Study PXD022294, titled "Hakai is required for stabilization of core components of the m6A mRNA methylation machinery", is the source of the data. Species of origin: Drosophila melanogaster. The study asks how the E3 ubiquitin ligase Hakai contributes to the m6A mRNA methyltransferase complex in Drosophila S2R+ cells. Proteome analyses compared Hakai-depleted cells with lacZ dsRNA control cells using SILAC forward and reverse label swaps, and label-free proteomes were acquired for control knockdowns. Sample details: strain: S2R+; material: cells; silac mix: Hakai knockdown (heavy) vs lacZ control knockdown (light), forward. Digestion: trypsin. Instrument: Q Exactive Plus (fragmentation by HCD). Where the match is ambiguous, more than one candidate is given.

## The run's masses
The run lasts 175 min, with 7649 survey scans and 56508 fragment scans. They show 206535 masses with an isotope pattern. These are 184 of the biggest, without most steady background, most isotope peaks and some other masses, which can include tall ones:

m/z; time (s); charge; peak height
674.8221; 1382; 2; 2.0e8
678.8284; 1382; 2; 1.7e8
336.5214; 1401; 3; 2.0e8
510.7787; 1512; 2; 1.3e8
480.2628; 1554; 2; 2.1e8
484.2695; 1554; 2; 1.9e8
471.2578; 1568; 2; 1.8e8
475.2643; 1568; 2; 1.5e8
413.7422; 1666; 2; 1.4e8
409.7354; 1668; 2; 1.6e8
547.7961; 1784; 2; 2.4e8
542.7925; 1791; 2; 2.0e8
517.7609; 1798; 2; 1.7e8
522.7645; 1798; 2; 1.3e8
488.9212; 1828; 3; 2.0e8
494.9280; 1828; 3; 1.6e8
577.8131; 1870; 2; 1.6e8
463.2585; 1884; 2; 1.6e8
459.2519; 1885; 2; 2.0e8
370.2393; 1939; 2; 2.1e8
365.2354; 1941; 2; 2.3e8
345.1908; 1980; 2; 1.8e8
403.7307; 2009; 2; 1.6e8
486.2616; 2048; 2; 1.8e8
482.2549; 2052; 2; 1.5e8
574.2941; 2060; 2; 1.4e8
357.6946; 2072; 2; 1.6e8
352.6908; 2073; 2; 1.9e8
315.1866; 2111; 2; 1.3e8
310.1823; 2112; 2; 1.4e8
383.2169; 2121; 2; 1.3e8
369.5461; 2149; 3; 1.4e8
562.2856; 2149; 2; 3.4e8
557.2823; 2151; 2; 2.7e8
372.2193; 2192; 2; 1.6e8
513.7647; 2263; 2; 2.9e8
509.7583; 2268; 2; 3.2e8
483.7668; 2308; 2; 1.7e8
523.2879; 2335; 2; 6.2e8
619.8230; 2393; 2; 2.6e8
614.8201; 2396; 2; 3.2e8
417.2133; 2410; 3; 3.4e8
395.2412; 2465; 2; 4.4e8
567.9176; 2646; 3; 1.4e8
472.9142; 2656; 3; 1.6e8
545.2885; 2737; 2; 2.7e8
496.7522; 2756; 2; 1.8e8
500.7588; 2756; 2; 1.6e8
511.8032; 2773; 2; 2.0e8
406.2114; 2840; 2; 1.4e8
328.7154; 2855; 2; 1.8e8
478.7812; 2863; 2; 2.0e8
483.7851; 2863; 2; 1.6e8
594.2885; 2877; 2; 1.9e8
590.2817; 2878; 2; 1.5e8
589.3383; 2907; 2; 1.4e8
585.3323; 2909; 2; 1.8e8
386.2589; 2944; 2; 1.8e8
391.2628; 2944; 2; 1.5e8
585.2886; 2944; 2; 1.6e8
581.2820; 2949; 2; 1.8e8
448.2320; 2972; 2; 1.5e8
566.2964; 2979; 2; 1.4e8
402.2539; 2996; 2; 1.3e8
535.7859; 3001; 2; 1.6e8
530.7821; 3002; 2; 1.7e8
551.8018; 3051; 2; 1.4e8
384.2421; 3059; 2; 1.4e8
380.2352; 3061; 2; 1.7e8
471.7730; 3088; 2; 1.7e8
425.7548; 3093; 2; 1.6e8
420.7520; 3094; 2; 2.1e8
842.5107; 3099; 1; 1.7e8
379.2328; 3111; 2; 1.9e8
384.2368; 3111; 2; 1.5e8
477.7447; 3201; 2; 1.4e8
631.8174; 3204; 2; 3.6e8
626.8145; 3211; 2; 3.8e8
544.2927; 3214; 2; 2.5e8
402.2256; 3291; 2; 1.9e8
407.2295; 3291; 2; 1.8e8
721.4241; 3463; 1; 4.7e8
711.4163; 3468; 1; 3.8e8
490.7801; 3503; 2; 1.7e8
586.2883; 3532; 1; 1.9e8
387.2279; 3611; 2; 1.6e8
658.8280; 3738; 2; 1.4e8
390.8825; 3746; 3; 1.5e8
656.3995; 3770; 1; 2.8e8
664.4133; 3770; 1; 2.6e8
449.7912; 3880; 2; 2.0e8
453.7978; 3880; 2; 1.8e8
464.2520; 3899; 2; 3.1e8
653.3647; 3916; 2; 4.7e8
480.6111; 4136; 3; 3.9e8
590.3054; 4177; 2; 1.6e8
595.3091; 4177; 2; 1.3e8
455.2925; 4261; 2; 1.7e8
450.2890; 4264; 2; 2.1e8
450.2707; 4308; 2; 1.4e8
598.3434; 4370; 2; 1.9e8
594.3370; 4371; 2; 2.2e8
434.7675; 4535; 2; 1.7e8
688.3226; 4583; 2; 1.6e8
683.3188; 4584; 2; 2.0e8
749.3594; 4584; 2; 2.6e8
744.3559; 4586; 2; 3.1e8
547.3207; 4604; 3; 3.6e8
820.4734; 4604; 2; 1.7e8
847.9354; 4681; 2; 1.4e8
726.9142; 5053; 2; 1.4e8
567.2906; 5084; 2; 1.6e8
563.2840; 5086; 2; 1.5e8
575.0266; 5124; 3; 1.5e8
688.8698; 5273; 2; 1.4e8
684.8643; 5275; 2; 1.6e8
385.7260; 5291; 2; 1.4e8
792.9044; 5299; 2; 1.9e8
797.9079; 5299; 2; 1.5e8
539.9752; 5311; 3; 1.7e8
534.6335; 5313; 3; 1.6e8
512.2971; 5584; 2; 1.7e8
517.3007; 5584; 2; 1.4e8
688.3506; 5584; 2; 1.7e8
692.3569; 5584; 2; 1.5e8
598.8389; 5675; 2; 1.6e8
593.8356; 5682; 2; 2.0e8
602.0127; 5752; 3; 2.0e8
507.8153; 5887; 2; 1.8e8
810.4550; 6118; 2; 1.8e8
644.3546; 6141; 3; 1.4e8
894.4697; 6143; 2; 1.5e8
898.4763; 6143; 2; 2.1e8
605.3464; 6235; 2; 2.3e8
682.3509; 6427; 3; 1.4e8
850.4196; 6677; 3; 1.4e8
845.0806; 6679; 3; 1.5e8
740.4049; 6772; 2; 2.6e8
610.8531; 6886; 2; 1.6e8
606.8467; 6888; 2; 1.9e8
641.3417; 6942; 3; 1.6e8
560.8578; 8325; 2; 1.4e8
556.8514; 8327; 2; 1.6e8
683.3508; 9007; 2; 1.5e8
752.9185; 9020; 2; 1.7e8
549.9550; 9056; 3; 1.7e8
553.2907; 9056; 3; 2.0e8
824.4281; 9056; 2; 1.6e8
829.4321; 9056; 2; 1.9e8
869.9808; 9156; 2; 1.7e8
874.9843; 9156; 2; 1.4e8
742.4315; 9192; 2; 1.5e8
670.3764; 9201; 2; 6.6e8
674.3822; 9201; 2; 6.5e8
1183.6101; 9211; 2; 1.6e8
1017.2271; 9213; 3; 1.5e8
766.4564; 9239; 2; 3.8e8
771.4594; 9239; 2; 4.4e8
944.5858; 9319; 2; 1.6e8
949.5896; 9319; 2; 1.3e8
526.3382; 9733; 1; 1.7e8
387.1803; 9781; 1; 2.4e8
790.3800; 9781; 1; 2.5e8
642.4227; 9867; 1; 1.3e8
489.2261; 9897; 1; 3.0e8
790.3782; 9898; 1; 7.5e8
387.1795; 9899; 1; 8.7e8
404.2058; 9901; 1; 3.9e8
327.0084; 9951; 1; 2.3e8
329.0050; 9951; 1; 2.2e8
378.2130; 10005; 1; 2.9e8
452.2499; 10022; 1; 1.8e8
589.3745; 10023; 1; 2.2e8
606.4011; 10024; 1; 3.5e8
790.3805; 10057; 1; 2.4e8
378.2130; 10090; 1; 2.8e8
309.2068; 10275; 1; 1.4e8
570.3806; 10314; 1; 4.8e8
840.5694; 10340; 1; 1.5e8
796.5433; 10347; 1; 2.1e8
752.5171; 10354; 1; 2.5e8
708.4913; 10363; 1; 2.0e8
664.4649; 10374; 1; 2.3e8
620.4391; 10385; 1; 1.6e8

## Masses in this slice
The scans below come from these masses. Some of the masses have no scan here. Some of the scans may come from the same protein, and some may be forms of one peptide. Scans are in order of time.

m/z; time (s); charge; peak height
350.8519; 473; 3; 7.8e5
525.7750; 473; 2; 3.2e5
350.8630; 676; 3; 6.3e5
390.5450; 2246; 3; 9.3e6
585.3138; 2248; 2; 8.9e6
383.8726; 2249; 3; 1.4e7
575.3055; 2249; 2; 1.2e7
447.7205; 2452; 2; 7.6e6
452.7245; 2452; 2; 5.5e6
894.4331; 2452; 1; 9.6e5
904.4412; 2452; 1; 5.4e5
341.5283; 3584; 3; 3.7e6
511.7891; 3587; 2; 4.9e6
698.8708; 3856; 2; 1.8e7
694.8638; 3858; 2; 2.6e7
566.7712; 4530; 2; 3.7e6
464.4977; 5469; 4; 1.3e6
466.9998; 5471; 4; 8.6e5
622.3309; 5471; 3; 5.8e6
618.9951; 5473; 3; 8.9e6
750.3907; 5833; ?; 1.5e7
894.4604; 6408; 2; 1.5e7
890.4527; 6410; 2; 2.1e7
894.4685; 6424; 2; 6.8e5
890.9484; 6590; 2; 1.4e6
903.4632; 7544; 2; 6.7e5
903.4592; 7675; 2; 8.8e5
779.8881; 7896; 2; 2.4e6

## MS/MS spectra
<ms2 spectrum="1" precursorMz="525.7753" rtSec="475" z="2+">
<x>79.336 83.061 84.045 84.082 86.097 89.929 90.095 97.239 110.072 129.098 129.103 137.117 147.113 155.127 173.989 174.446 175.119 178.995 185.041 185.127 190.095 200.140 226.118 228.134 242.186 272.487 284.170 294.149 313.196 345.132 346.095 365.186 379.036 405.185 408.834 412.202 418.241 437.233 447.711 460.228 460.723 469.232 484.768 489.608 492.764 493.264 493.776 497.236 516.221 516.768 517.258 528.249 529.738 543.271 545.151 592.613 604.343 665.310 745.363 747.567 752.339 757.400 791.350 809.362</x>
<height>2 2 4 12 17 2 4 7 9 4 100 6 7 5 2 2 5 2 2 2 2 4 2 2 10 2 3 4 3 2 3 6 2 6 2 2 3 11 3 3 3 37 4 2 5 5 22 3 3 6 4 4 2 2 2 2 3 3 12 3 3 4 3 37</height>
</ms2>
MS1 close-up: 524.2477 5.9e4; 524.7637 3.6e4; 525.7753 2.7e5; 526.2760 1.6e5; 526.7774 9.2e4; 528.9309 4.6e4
Peak labels:
84.082,imm. K-NH3
86.097,imm. L/I
110.072,imm. H
129.103,y1-H2O
147.113,y1
242.186,b2
294.149,y2
365.186,y3
405.185,y7++
437.233,y8-CH4SO++
460.228,y8-H2O++
460.723,y8-NH3++
469.232,y8++
493.776,precursor-CH4SO++
516.768,precursor-H2O++
517.258,precursor-NH3++
528.249,y4
665.310,y5
745.363,y7-CH4SO
752.339,y6
757.400,b7
791.350,y7-H2O
809.362,y7
Sequence: IKGSHYAM(+15.99)K
Estimated confidence: 99%

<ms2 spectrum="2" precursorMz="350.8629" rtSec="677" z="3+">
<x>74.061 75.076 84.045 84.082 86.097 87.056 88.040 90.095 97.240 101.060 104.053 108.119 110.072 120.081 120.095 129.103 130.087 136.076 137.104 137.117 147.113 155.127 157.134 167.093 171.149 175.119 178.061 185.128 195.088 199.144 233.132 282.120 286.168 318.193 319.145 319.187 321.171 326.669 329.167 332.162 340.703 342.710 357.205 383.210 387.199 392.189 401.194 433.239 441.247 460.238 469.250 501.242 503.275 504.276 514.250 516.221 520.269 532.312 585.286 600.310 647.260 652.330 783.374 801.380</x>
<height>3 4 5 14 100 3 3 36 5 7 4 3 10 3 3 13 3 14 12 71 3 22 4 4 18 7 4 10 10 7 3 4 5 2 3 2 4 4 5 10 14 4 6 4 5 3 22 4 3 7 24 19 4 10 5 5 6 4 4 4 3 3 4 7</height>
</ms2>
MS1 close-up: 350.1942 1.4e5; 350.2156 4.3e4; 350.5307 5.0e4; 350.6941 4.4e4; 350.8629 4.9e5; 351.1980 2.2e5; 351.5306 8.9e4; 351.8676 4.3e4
Peak labels:
86.097,imm. L/I
104.053,imm. M
110.072,imm. H
136.076,imm. Y
137.117,y1-H2O
155.127,y1
282.120,int(GSH)
286.168,y2
329.167,y5++
357.205,y3
383.210,b7++
392.189,y7-H2O++
401.194,y7++
469.250,y8++
520.269,y4
783.374,y7-H2O
801.380,y7
Sequence: IK(+8.01)GSHYAMK(+8.01)
Estimated confidence: 99%

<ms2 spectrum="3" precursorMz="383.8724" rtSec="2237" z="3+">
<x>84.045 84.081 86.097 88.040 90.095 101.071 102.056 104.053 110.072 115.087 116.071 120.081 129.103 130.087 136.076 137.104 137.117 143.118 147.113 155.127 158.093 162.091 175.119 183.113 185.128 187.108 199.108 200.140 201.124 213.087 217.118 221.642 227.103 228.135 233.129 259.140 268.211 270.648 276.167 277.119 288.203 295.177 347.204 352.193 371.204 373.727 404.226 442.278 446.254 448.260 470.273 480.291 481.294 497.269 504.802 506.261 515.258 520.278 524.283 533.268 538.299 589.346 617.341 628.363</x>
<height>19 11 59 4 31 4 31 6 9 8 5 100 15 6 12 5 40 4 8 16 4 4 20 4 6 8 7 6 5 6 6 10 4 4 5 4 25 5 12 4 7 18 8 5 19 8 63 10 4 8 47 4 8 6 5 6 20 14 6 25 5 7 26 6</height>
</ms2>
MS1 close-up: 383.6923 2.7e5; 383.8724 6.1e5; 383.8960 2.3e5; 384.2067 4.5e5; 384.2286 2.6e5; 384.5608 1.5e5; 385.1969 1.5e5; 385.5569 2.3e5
Peak labels:
84.045,imm. E-H2O
88.040,imm. D
102.056,imm. E
120.081,imm. F
158.093,y1-NH3
175.119,y1
259.140,y2-NH3
276.167,y2
347.204,y3
371.204,b3
404.226,y4
442.278,a4
470.273,b4
515.258,y5-H2O
533.268,y5
589.346,a5
617.341,b5
Sequence: VRDVFEGATR
Estimated confidence: 99%

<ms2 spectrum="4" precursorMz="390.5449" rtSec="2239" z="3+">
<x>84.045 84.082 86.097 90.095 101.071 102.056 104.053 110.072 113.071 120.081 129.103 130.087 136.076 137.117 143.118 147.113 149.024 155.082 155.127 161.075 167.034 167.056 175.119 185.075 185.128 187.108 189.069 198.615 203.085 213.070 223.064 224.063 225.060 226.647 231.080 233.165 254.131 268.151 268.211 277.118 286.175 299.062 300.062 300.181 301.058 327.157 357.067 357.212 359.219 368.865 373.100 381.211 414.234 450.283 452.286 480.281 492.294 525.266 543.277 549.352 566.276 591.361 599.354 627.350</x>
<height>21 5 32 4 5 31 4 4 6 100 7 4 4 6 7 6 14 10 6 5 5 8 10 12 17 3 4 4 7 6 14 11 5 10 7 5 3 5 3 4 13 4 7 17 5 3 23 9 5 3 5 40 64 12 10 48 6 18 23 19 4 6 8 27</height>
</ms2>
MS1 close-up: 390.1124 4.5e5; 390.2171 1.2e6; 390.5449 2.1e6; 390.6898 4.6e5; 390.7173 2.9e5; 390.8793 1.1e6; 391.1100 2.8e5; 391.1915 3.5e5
Peak labels:
84.045,imm. E-H2O
102.056,imm. E
120.081,imm. F
185.128,y1
198.615,y4-H2O++
277.118,int(FE)
286.175,y2
357.212,y3
381.211,b3
414.234,y4
452.286,a4
480.281,b4
525.266,y5-H2O
543.277,y5
599.354,a5
627.350,b5
Sequence: VR(+10.01)DVFEGATR(+10.01)
Estimated confidence: 99%

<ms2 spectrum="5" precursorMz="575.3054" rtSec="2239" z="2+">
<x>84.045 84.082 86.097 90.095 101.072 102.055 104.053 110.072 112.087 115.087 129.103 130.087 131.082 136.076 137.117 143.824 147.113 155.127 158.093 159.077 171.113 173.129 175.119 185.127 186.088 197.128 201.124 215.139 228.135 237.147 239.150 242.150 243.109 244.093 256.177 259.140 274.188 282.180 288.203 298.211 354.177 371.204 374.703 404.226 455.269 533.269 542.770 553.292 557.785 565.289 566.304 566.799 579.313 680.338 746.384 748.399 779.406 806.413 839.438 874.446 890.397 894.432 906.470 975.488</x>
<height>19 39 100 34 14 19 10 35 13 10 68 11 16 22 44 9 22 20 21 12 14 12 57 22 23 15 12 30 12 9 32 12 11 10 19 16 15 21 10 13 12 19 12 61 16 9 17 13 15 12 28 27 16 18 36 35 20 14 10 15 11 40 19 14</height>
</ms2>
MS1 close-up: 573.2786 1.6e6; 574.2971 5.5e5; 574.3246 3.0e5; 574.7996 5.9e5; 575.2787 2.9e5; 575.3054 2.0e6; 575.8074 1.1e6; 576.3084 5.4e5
Same neutral mass as scan 3, in a different charge state and at about the same time. Recurring here: scan 3's b3, y1, y4 and y5.
Peak labels:
84.045,imm. E-H2O
102.055,imm. E
112.087,imm. R-NH3
158.093,y1-NH3
175.119,y1
239.150,b2-NH3
256.177,b2
259.140,y2-NH3
354.177,b3-NH3
371.204,b3
404.226,y4
533.269,y5
566.304,precursor-H2O++
680.338,y6
746.384,b6
779.406,y7
874.446,b8
894.432,y8
975.488,b9
Sequence: VRDVFEGATR
Estimated confidence: 99%

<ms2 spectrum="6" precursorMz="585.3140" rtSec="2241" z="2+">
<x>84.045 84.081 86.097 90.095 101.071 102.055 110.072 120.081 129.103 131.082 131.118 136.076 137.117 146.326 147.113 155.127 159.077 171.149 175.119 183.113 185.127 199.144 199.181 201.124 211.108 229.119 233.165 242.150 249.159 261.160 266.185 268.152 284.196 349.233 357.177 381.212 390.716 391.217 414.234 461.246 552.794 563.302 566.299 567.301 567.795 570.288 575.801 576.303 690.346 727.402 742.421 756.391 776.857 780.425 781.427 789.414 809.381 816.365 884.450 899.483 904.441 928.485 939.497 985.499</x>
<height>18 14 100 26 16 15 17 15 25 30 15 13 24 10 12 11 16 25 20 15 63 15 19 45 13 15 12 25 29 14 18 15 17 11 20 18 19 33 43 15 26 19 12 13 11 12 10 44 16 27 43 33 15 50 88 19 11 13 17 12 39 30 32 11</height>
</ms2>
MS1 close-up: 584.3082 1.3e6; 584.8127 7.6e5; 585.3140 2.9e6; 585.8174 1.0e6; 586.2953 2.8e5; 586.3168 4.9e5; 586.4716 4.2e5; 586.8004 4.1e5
Same neutral mass as scan 4, in a different charge state and at about the same time. Recurring here: scan 4's b3, y1 and y4.
Peak labels:
84.045,imm. E-H2O
102.055,imm. E
120.081,imm. F
185.127,y1
249.159,b2-NH3
266.185,b2
381.212,b3
414.234,y4
576.303,precursor-H2O++
690.346,y6
756.391,b6
789.414,y7
884.450,b8
904.441,y8
985.499,b9
Sequence: VR(+10.01)DVFEGATR(+10.01)
Estimated confidence: 99%

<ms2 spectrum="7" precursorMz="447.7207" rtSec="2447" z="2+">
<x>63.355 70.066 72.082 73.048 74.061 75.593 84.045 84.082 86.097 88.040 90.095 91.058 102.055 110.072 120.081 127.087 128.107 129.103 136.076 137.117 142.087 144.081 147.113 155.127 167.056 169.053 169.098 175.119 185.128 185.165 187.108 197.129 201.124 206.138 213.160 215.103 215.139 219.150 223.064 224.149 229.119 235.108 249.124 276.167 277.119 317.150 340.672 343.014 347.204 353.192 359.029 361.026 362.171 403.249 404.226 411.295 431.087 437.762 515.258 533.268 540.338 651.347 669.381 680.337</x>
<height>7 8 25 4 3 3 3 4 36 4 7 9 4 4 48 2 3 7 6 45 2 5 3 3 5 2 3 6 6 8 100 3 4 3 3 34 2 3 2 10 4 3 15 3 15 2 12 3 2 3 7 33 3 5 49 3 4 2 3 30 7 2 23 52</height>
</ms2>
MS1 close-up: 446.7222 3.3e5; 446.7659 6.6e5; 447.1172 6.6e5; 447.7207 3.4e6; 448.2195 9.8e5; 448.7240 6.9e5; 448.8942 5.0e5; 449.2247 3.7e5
Relative to scan 3, this peptide measures about 255.17 Da lighter. Recurring here: that scan's y1, y2, y3, y4 and y5. Shifted by that mass: scan 3's b4 to 215.103 (b2 here), b5 to 362.171 (b3 here).
Peak labels:
72.082,imm. V
74.061,imm. T
84.045,imm. E-H2O
88.040,a1
102.055,imm. E
120.081,imm. F
175.119,y1
187.108,a2
215.103,b2
249.124,int(FE-CO)
276.167,y2
277.119,int(FE)
340.672,y6++
347.204,y3
362.171,b3
404.226,y4
515.258,y5-H2O
533.268,y5
680.337,y6
Sequence: DVFEGATR
Estimated confidence: 99%

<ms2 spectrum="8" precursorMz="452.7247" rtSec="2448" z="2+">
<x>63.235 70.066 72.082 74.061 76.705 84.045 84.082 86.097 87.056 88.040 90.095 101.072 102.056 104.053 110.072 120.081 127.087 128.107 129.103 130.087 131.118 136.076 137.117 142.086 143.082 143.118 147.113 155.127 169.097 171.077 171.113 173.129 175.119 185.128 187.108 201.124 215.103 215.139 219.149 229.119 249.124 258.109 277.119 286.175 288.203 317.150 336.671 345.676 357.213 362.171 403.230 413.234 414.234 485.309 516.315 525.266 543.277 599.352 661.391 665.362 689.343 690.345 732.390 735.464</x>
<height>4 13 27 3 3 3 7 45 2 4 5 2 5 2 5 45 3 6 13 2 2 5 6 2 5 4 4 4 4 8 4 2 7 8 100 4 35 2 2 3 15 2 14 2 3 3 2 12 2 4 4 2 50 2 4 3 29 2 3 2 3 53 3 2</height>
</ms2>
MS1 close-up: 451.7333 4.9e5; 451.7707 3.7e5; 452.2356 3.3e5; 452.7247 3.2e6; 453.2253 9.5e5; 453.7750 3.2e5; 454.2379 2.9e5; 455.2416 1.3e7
Against scan 7, this peptide measures about 10.01 Da heavier. The peaks in common include that scan's b2 and b3. Shifted by that mass: that scan's y1 to 185.128, y2 to 286.175, y3 to 357.213, y4 to 414.234, y5 to 543.277.
Peak labels:
72.082,imm. V
74.061,imm. T
84.045,imm. E-H2O
88.040,a1
102.056,imm. E
120.081,imm. F
185.128,y1
187.108,a2
215.103,b2
249.124,int(FE-CO)
258.109,int(EGA)
277.119,int(FE)
286.175,y2
336.671,y6-H2O++
345.676,y6++
357.213,y3
362.171,b3
414.234,y4
525.266,y5-H2O
543.277,y5
690.345,y6
Sequence: DVFEGATR(+10.01)
Estimated confidence: 99%

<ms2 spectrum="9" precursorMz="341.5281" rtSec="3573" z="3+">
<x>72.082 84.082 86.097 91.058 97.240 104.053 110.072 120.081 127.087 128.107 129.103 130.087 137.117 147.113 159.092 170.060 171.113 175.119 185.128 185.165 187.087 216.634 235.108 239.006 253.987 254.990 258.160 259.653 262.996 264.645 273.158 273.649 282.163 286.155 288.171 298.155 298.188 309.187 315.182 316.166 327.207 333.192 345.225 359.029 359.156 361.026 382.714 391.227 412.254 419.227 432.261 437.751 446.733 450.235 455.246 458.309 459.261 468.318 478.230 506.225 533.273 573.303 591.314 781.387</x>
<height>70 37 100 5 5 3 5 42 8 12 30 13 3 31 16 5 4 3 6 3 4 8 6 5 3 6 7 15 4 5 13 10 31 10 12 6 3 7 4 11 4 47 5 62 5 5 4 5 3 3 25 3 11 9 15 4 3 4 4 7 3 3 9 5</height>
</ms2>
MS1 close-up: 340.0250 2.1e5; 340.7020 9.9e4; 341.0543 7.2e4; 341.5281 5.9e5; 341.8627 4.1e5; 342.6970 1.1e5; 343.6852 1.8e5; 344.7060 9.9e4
Peak labels:
72.082,imm. V
84.082,imm. K-NH3
86.097,imm. L/I
120.081,imm. F
129.103,y1-H2O
130.087,y1-NH3
147.113,y1
159.092,imm. W
216.634,y3++
235.108,int(SF)
258.160,int(VW-CO)
286.155,int(VW)
315.182,y2-H2O
316.166,y2-NH3
333.192,y2
432.261,y3
446.733,y7-NH3++
455.246,y7++
478.230,int(KDSF)
573.303,b5-H2O
591.314,b5
781.387,y6
Sequence: IKDSFVWK
Estimated confidence: 99%

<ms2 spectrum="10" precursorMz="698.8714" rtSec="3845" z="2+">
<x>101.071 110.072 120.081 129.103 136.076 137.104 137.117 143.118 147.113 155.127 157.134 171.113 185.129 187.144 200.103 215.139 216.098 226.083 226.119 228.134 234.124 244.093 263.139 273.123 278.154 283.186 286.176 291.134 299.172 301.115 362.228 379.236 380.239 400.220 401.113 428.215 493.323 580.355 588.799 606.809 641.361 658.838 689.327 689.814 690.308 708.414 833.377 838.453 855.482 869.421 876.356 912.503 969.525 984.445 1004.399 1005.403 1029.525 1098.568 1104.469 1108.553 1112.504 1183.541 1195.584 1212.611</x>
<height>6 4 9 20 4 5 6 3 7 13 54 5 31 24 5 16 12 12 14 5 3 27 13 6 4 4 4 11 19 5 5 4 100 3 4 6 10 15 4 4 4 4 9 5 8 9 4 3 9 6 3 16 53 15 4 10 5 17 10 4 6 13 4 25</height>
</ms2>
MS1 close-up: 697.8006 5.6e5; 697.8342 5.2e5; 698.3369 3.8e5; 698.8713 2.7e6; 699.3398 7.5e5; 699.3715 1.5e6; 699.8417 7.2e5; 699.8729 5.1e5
Peak labels:
101.071,imm. Q
120.081,imm. F
137.117,y1-H2O
155.127,y1
157.134,a2
185.129,b2
216.098,int(QS)
226.083,int(NE-H2O)
226.119,int(PQ)
228.134,int(IN)
244.093,int(NE)
283.186,y2
299.172,b3
301.115,int(NEG)
362.228,y3-H2O
380.239,y3
400.220,a4
428.215,b4
493.323,y4
580.355,y5
606.809,y11++
689.327,b7
708.414,y6
838.453,y7-NH3
855.482,y7
912.503,y8
969.525,y9
1098.568,y10
1195.584,y11-NH3
1212.611,y11
Sequence: AINEGGFQSLPQK(+8.01)
Estimated confidence: 99%

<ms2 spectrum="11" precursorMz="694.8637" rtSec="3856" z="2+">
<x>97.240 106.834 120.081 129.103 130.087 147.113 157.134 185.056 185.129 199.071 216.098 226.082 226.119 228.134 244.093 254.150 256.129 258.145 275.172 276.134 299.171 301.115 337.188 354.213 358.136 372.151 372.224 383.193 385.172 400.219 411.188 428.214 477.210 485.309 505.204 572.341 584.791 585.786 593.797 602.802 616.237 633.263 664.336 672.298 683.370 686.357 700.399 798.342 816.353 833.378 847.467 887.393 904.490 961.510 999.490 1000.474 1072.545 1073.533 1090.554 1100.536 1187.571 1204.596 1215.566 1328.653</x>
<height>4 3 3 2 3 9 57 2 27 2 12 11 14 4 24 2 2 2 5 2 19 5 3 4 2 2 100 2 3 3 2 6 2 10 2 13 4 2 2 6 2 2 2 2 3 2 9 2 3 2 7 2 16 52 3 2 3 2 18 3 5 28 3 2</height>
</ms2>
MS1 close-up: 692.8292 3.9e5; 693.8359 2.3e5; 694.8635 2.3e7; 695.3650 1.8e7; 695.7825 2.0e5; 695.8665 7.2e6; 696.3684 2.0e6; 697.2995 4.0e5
Compared with scan 10, the neutral mass is about 8.02 Da lighter. The peaks in common include that scan's b2, b3 and b4. Moved by the same mass: that scan's y1 to 147.113, y2 to 275.172, y3 to 372.224, y4 to 485.309, y5 to 572.341.
Peak labels:
120.081,imm. F
129.103,y1-H2O
130.087,y1-NH3
147.113,y1
157.134,a2
185.129,b2
216.098,int(QS)
226.082,int(NE-H2O)
226.119,int(PQ)
228.134,int(IN)
244.093,int(NE)
258.145,y2-NH3
275.172,y2
276.134,int(FQ)
299.171,b3
301.115,int(NEG)
354.213,y3-H2O
358.136,int(NEGG)
372.224,y3
400.219,a4
411.188,b4-NH3
428.214,b4
485.309,y4
572.341,y5
593.797,y11-H2O++
602.802,y11++
672.298,b7-NH3
683.370,y6-NH3
700.399,y6
847.467,y7
887.393,b9-NH3
904.490,y8
961.510,y9
999.490,b10-H2O
1000.474,b10-NH3
1072.545,y10-H2O
1073.533,y10-NH3
1090.554,y10
1187.571,y11-NH3
1204.596,y11
Sequence: AINEGGFQSLPQK
Estimated confidence: 99%

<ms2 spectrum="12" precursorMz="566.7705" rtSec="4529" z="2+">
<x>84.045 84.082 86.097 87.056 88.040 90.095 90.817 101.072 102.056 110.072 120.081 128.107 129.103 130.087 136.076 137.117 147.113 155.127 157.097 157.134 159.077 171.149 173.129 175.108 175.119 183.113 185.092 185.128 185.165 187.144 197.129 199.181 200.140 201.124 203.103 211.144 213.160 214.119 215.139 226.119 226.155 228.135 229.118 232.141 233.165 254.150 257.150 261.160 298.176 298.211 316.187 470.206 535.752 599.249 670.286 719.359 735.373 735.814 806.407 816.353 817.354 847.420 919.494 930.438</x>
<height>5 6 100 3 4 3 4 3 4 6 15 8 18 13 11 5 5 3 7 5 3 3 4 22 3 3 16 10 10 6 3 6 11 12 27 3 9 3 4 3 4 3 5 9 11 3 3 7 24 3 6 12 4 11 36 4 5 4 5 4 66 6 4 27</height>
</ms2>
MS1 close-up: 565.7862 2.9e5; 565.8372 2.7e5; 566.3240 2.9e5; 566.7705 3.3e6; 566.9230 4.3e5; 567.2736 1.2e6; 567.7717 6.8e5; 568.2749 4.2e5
Peak labels:
84.045,imm. E-H2O
86.097,imm. L/I
102.056,imm. E
120.081,imm. F
175.108,a2
185.092,b2-H2O
185.128,y1
187.144,int(TI-CO)
197.129,int(TI-H2O)
203.103,b2
215.139,int(TI)
233.165,int(IF-CO)
261.160,int(IF)
298.176,b3-H2O
316.187,b3
470.206,y3
599.249,y4
670.286,y5
817.354,y6
930.438,y7
Sequence: TTIFAEGC(+125.05)R(+10.01)
Estimated confidence: 99%

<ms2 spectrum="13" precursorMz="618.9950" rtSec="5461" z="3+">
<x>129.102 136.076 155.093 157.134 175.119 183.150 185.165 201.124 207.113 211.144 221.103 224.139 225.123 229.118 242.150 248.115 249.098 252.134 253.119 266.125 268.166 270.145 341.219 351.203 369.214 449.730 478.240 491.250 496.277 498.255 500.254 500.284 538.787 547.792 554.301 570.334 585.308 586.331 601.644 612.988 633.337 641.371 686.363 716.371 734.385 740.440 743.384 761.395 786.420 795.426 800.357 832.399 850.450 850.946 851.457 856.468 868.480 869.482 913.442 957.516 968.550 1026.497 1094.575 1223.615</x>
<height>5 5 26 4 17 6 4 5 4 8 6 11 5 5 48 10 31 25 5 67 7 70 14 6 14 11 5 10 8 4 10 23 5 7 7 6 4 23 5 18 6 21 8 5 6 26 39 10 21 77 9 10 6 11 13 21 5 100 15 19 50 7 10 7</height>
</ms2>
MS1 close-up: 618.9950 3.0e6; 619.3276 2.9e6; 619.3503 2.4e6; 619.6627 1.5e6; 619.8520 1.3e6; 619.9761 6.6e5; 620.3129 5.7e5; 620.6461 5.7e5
Peak labels:
175.119,y1
183.150,int(PL-CO)
201.124,int(VE-CO)
211.144,int(PL)
229.118,int(VE)
248.115,b2-H2O
249.098,b2-NH3
266.125,b2
268.166,int(PGL)
449.730,b8++
491.250,b9-H2O++
496.277,int(PGLVE)
500.254,b9++
500.284,y4
538.787,y9-H2O++
547.792,y9++
585.308,b11++
612.988,precursor-H2O+++
633.337,int(PGLVEH)
686.363,y5
743.384,y6
761.395,b7
786.420,y14-H2O++
795.426,y14++
850.450,y15-H2O++
850.946,y15-NH3++
856.468,y7
957.516,y8
1094.575,y9
1223.615,y10
Sequence: HQPGLVEHTIGWPLDR
Estimated confidence: 99%

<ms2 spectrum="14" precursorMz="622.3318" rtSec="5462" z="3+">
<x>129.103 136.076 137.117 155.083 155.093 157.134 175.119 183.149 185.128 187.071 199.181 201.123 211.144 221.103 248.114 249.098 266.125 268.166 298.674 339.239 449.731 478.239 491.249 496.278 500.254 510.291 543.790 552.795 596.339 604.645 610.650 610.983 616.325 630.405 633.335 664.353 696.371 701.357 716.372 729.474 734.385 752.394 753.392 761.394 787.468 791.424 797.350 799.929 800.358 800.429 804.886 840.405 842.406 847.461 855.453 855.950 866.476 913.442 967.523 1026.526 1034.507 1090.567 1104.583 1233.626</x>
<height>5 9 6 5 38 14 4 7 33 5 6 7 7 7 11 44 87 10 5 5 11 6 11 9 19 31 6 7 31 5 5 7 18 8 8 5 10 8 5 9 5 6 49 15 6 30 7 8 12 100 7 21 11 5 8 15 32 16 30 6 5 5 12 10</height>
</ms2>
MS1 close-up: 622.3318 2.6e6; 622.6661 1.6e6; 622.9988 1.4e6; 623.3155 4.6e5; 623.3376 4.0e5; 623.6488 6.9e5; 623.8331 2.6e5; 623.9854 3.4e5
Compared with scan 13, this peptide measures about 10.01 Da heavier. Shared peaks include scan 13's b2, b7, b8++ and b9++. Moved by the same mass: that scan's y1 to 185.128, y4 to 510.291, y5 to 696.371, y6 to 753.392, y7 to 866.476.
Peak labels:
155.083,int(PG)
183.149,int(PL-CO)
185.128,y1
211.144,int(PL)
248.114,b2-H2O
249.098,b2-NH3
266.125,b2
268.166,int(PGL)
449.731,b8++
491.249,b9-H2O++
496.278,int(PGLVE)
500.254,b9++
510.291,y4
543.790,y9-H2O++
552.795,y9++
616.325,precursor-H2O+++
633.335,int(PGLVEH)
696.371,y5
753.392,y6
761.394,b7
791.424,y14-H2O++
800.429,y14++
855.453,y15-H2O++
855.950,y15-NH3++
866.476,y7
967.523,y8
1104.583,y9
1233.626,y10
Sequence: HQPGLVEHTIGWPLDR(+10.01)
Estimated confidence: 99%

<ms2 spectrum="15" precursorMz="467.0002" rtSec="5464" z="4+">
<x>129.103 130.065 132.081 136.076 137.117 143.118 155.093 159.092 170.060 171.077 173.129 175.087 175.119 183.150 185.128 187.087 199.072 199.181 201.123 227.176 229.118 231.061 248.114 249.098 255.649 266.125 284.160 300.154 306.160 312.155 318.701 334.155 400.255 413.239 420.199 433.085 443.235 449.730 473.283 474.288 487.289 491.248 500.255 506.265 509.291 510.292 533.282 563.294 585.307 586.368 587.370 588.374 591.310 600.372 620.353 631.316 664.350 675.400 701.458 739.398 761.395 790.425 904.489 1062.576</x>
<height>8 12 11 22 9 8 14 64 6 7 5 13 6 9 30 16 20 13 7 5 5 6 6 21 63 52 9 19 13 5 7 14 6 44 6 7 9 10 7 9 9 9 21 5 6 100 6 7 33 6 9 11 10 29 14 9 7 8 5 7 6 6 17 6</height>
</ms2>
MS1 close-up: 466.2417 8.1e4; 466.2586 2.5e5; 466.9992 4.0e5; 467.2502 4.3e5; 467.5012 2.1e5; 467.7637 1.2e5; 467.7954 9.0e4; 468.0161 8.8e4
Same neutral mass as scan 14, at another charge and at about the same time. Shared peaks include that scan's b2, b7, b8++, b9++, y1 and y4.
Peak labels:
159.092,imm. W
185.128,y1
201.123,int(VE-CO)
229.118,int(VE)
248.114,b2-H2O
249.098,b2-NH3
255.649,y4++
266.125,b2
300.154,y2
413.239,y3
420.199,b4
449.730,b8++
491.248,b9-H2O++
500.255,b9++
510.292,y4
533.282,b5
585.307,b11++
761.395,b7
Sequence: HQPGLVEHTIGWPLDR(+10.01)
Estimated confidence: 99%

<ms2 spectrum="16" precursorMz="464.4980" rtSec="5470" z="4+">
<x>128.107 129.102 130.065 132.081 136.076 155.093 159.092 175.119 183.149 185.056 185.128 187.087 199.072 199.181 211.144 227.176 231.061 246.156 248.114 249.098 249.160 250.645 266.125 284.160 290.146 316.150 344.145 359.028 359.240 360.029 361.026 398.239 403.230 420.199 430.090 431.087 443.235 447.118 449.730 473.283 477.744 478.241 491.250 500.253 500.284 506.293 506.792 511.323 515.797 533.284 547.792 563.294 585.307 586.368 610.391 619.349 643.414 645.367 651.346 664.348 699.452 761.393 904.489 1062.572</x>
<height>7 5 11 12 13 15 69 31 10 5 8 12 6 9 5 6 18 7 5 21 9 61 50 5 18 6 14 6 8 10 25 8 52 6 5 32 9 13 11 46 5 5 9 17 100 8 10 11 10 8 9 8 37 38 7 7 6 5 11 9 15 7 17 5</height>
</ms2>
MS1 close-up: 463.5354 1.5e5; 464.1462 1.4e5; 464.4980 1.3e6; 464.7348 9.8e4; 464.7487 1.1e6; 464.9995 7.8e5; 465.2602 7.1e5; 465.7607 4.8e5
Same neutral mass as scan 13, in a different charge state and at about the same time. Recurring here: scan 13's b2, b7, b8++, b9++, b11++, y1, y4 and y9++.
Peak labels:
159.092,imm. W
175.119,y1
183.149,int(PL-CO)
211.144,int(PL)
248.114,b2-H2O
249.098,b2-NH3
250.645,y4++
266.125,b2
290.146,y2
403.230,y3
420.199,b4
449.730,b8++
491.250,b9-H2O++
500.253,b9++
500.284,y4
533.284,b5
547.792,y9++
585.307,b11++
761.393,b7
Sequence: HQPGLVEHTIGWPLDR
Estimated confidence: 99%

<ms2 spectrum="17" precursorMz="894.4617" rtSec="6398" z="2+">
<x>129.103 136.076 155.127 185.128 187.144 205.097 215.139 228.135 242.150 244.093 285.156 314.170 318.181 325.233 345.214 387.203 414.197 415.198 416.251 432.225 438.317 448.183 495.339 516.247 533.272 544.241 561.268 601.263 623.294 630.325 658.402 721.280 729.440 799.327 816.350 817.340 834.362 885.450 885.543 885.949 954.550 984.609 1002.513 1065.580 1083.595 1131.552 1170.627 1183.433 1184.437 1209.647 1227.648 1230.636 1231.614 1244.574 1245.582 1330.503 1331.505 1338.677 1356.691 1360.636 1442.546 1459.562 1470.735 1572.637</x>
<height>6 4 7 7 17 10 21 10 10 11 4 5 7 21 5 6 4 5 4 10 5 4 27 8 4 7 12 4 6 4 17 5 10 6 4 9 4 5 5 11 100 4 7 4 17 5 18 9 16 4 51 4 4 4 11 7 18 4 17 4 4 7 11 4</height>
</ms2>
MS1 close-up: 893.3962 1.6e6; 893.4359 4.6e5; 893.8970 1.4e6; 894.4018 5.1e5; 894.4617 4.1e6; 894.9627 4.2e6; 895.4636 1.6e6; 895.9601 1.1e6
Peak labels:
136.076,imm. Y
155.127,y1
205.097,b2
228.135,int(LN)
244.093,int(NE)
285.156,int(GLN)
318.181,b3
325.233,y3
414.197,int(GLNE)
415.198,b4-NH3
432.225,b4
438.317,y4
495.339,y5
533.272,a5
544.241,b5-NH3
561.268,b5
601.263,b6-NH3
630.325,int(PQAYGI)
658.402,y6
729.440,y7
816.350,b8-H2O
817.340,b8-NH3
834.362,b8
885.450,precursor-H2O++
885.949,precursor-NH3++
954.550,y9
1065.580,y10-H2O
1083.595,y10
1170.627,y11
1209.647,y12-H2O
1227.648,y12
1338.677,y13-H2O
1356.691,y13
1470.735,y14
Sequence: FGLNEGSEPQAYGIGLK(+8.01)
Estimated confidence: 99%

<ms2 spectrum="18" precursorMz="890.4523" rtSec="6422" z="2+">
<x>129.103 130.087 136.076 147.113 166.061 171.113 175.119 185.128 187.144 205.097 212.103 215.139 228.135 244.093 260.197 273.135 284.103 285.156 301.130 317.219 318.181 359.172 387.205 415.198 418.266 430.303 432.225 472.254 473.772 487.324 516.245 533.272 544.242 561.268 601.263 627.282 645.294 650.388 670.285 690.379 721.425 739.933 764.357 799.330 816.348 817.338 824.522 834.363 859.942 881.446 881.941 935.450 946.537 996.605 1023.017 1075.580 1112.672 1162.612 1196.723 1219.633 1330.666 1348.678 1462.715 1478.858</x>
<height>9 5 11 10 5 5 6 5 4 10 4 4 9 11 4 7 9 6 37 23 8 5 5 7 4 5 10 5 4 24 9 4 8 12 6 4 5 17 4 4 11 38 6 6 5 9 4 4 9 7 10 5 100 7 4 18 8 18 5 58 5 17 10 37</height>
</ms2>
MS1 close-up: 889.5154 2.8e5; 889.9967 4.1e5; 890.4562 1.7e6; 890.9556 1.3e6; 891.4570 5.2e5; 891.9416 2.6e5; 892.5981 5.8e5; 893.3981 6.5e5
Relative to scan 17, the neutral mass is about 8.02 Da lighter. The peaks in common include scan 17's b2, b3, b4, b5 and b8. Moved by the same mass: scan 17's y1 to 147.113, y3 to 317.219, y4 to 430.303, y5 to 487.324, y6 to 650.388.
Peak labels:
129.103,y1-H2O
130.087,y1-NH3
136.076,imm. Y
147.113,y1
171.113,int(GL)
205.097,b2
228.135,int(LN)
244.093,int(NE)
260.197,y2
285.156,int(GLN)
317.219,y3
318.181,b3
415.198,b4-NH3
430.303,y4
432.225,b4
473.772,y9++
487.324,y5
533.272,a5
544.242,b5-NH3
561.268,b5
601.263,b6-NH3
650.388,y6
721.425,y7
816.348,b8-H2O
817.338,b8-NH3
834.363,b8
881.446,precursor-H2O++
881.941,precursor-NH3++
946.537,y9
1075.580,y10
1162.612,y11
1219.633,y12
1330.666,y13-H2O
1348.678,y13
1462.715,y14
Sequence: FGLNEGSEPQAYGIGLK
Estimated confidence: 99%

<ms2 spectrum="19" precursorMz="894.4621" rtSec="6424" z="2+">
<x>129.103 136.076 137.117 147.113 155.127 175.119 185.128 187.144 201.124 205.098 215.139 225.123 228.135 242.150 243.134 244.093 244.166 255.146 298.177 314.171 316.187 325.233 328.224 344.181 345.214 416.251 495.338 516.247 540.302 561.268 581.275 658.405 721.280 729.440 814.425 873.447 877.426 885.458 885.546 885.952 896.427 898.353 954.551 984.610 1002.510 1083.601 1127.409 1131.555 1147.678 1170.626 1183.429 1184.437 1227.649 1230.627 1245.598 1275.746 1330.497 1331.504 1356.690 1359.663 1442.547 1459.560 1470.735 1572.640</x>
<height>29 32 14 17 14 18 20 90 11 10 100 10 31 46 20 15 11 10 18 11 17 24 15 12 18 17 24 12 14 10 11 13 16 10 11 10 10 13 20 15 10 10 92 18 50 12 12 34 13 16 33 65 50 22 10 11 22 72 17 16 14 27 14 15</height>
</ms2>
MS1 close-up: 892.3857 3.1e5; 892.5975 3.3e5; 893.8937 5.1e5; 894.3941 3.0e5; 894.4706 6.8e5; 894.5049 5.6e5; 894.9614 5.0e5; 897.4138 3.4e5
Same precursor as scan 17 and at about the same time. The peaks in common include scan 17's y6, y7, y9, y10, y11, y12, y13 and y14.
Peak labels:
136.076,imm. Y
137.117,y1-H2O
155.127,y1
205.098,b2
228.135,int(GIG)
325.233,y3
495.338,y5
561.268,b5
658.405,y6
729.440,y7
885.458,precursor-H2O++
885.952,precursor-NH3++
954.551,y9
1083.601,y10
1170.626,y11
1227.649,y12
1356.690,y13
1470.735,y14
Sequence: FGLNEGSEPQAYGIGLK(+8.01)
Estimated confidence: 99%

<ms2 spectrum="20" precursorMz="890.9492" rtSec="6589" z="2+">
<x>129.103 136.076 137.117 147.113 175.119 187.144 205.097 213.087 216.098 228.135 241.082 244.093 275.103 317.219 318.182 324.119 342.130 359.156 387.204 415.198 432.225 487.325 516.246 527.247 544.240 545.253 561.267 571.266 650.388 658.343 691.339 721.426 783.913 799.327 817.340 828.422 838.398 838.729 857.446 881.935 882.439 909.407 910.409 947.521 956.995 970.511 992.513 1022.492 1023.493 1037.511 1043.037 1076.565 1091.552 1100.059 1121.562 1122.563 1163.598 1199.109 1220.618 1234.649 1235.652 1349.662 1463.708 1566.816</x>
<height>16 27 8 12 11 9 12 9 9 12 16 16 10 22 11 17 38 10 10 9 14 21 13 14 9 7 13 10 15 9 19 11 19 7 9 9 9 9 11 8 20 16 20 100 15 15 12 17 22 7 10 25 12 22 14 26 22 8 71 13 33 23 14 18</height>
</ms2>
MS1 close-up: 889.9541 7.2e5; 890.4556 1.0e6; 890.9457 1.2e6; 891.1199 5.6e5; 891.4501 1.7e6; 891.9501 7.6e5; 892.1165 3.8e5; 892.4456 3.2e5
Compared with scan 18, this peptide measures about 0.99 Da heavier. Recurring here: that scan's b3, b4, b5, y1, y3, y5, y6 and y7. Shifted by that mass: scan 18's y9 to 947.521, y10 to 1076.565, y11 to 1163.598, y12 to 1220.618, y13 to 1349.662.
Peak labels:
129.103,y1-H2O
136.076,imm. Y
147.113,y1
205.097,b2
216.098,int(NE-CO)
228.135,int(LN)
244.093,int(NE)
317.219,y3
318.182,b3
415.198,b4-NH3
432.225,b4
487.325,y5
544.240,b5-NH3
561.267,b5
650.388,y6
721.426,y7
817.340,b8-NH3
881.935,precursor-H2O++
947.521,y9
1076.565,y10
1163.598,y11
1220.618,y12
1349.662,y13
1463.708,y14
Sequence: FGLNEGSEPQ(+0.98)AYGIGLK
Estimated confidence: 90%

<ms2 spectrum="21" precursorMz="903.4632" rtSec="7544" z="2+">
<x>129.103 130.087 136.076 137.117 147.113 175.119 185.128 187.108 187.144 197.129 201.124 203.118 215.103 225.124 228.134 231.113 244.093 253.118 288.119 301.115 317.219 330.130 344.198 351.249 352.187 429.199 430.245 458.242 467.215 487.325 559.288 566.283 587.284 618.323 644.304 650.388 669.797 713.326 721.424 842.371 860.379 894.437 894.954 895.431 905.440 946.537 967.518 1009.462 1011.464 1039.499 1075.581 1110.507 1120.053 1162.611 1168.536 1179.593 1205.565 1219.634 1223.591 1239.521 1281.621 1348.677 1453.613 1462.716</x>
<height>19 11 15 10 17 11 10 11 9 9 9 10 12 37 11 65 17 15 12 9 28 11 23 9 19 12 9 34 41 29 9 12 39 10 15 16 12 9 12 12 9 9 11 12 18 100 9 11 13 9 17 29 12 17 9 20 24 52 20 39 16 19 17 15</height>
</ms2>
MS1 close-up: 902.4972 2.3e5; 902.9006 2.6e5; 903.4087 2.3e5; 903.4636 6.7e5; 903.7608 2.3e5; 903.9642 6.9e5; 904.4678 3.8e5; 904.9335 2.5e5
Against scan 18, this peptide measures about 26.02 Da heavier. Shared peaks include that scan's y6, y7, y9, y10, y11, y12, y13 and y14. Shifted by that mass: that scan's b2 to 231.113, b3 to 344.198, b4 to 458.242, b5 to 587.284, b8 to 860.379.
Peak labels:
129.103,y1-H2O
130.087,y1-NH3
136.076,imm. Y
147.113,y1
203.118,a2
228.134,int(LN)
231.113,b2
244.093,int(NE)
301.115,int(NEG)
317.219,y3
344.198,b3
430.245,a4
458.242,b4
487.325,y5
559.288,a5
587.284,b5
644.304,b6
650.388,y6
713.326,b7-H2O
721.424,y7
842.371,b8-H2O
860.379,b8
946.537,y9
1075.581,y10
1162.611,y11
1219.634,y12
1348.677,y13
1462.716,y14
Sequence: (+26.02)-FGLNEGSEPQAYGIGLK
Estimated confidence: 85%

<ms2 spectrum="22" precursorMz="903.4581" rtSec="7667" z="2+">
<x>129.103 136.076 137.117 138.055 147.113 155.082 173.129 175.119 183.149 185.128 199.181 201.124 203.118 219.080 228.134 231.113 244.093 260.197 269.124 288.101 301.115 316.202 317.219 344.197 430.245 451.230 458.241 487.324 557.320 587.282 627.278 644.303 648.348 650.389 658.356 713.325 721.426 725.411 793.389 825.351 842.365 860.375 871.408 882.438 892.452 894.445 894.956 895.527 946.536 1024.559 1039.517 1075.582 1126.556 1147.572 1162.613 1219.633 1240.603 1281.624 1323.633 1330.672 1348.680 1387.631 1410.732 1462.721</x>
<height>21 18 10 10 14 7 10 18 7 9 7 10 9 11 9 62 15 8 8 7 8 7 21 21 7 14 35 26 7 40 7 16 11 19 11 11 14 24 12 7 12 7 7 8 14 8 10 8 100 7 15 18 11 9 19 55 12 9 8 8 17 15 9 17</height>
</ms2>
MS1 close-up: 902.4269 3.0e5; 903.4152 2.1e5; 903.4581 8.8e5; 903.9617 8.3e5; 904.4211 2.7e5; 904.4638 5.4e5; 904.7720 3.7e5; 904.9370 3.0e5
The same precursor as scan 21, but 2 min later. Shared peaks include that scan's y6, y7, y9, y10, y11, y12, y13 and y14.
Peak labels:
129.103,y1-H2O
136.076,imm. Y
147.113,y1
203.118,a2
228.134,int(LN)
231.113,b2
244.093,int(NE)
260.197,y2
301.115,int(NEG)
316.202,a3
317.219,y3
344.197,b3
430.245,a4
458.241,b4
487.324,y5
587.282,b5
627.278,b6-NH3
644.303,b6
650.389,y6
713.325,b7-H2O
721.426,y7
842.365,b8-H2O
860.375,b8
894.445,precursor-H2O++
946.536,y9
1075.582,y10
1162.613,y11
1219.633,y12
1330.672,y13-H2O
1348.680,y13
1462.721,y14
Sequence: (+26.02)-FGLNEGSEPQAYGIGLK
Estimated confidence: 85%

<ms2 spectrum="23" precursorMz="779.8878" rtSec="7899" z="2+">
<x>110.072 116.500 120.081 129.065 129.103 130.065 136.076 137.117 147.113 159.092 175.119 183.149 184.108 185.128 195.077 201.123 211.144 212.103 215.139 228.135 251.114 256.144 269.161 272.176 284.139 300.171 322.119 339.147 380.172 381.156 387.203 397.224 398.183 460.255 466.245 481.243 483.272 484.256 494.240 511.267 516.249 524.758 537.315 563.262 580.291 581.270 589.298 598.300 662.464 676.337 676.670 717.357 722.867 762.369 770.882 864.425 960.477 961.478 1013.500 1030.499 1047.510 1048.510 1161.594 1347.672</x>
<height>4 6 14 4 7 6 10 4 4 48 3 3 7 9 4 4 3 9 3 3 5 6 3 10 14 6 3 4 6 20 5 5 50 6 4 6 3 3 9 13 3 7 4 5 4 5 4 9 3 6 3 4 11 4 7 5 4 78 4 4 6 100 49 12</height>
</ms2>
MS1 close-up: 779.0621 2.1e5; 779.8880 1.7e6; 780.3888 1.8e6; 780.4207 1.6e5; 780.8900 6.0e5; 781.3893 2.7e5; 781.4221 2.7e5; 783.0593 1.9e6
Peak labels:
120.081,imm. F
159.092,imm. W
184.108,a2
185.128,y1
195.077,b2-NH3
201.123,int(LS)
212.103,b2
256.144,int(PW-CO)
272.176,int(WL-CO)
284.139,int(PW)
300.171,int(WL)
380.172,b3-H2O
381.156,b3-NH3
387.203,int(WLS)
397.224,int(PWL)
398.183,b3
460.255,y3
481.243,y7++
483.272,a4
484.256,int(PWLS)
494.240,b4-NH3
511.267,b4
516.249,y8-NH3++
524.758,y8++
580.291,b5-H2O
581.270,b5-NH3
589.298,y4
598.300,b5
717.357,y5
722.867,y11++
770.882,precursor-H2O++
864.425,y6
961.478,y7
1030.499,y8-H2O
1048.510,y8
1161.594,y9
1347.672,y10
Sequence: NPWLSPFQEFQR(+10.01)
Estimated confidence: 99%

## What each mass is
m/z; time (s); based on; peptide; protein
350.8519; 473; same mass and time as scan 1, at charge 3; IKGSHYAM(+15.99)K; Etf-QO
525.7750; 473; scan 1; IKGSHYAM(+15.99)K; Etf-QO
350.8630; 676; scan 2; IK(+8.01)GSHYAMK(+8.01); Etf-QO
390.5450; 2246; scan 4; VR(+10.01)DVFEGATR(+10.01); Etf-QO
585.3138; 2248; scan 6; VR(+10.01)DVFEGATR(+10.01); Etf-QO
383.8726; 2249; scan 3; VRDVFEGATR; Etf-QO
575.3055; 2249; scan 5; VRDVFEGATR; Etf-QO
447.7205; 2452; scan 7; DVFEGATR; Etf-QO
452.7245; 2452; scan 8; DVFEGATR(+10.01); Etf-QO
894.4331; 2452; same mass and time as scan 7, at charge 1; DVFEGATR; Etf-QO
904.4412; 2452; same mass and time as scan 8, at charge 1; DVFEGATR(+10.01); Etf-QO
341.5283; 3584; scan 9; IKDSFVWK; Etf-QO
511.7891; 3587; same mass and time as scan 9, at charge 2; IKDSFVWK; Etf-QO
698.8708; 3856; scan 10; AINEGGFQSLPQK(+8.01); Etf-QO
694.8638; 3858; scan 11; AINEGGFQSLPQK; Etf-QO
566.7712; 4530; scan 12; TTIFAEGC(+125.05)R(+10.01); Etf-QO
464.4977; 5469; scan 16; HQPGLVEHTIGWPLDR; Etf-QO
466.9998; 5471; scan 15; HQPGLVEHTIGWPLDR(+10.01); Etf-QO
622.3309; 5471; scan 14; HQPGLVEHTIGWPLDR(+10.01); Etf-QO
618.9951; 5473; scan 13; HQPGLVEHTIGWPLDR; Etf-QO
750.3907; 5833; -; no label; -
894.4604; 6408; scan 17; FGLNEGSEPQAYGIGLK(+8.01); Etf-QO
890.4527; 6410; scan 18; FGLNEGSEPQAYGIGLK; Etf-QO
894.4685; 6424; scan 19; FGLNEGSEPQAYGIGLK(+8.01); Etf-QO
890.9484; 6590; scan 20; FGLNEGSEPQ(+0.98)AYGIGLK; Etf-QO
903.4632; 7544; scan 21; (+26.02)-FGLNEGSEPQAYGIGLK; Etf-QO
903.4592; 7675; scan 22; (+26.02)-FGLNEGSEPQAYGIGLK; Etf-QO
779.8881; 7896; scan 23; NPWLSPFQEFQR(+10.01); Etf-QO

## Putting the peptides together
- Scans 1, 2, 3, 4, 5, 6, 7, 8, 9, 10, 11, 12, 13, 14, 15, 16, 17, 18, 19, 20, 21, 22 and 23: 9 peptides of Electron transfer flavoprotein-ubiquinone oxidoreductase (Etf-QO, Q7JWF1). These scans cover residues 230-238, 249-265, 275-290, 320-331, 338-347, 354-366, 387-395 and 427-434 of its 604 residues.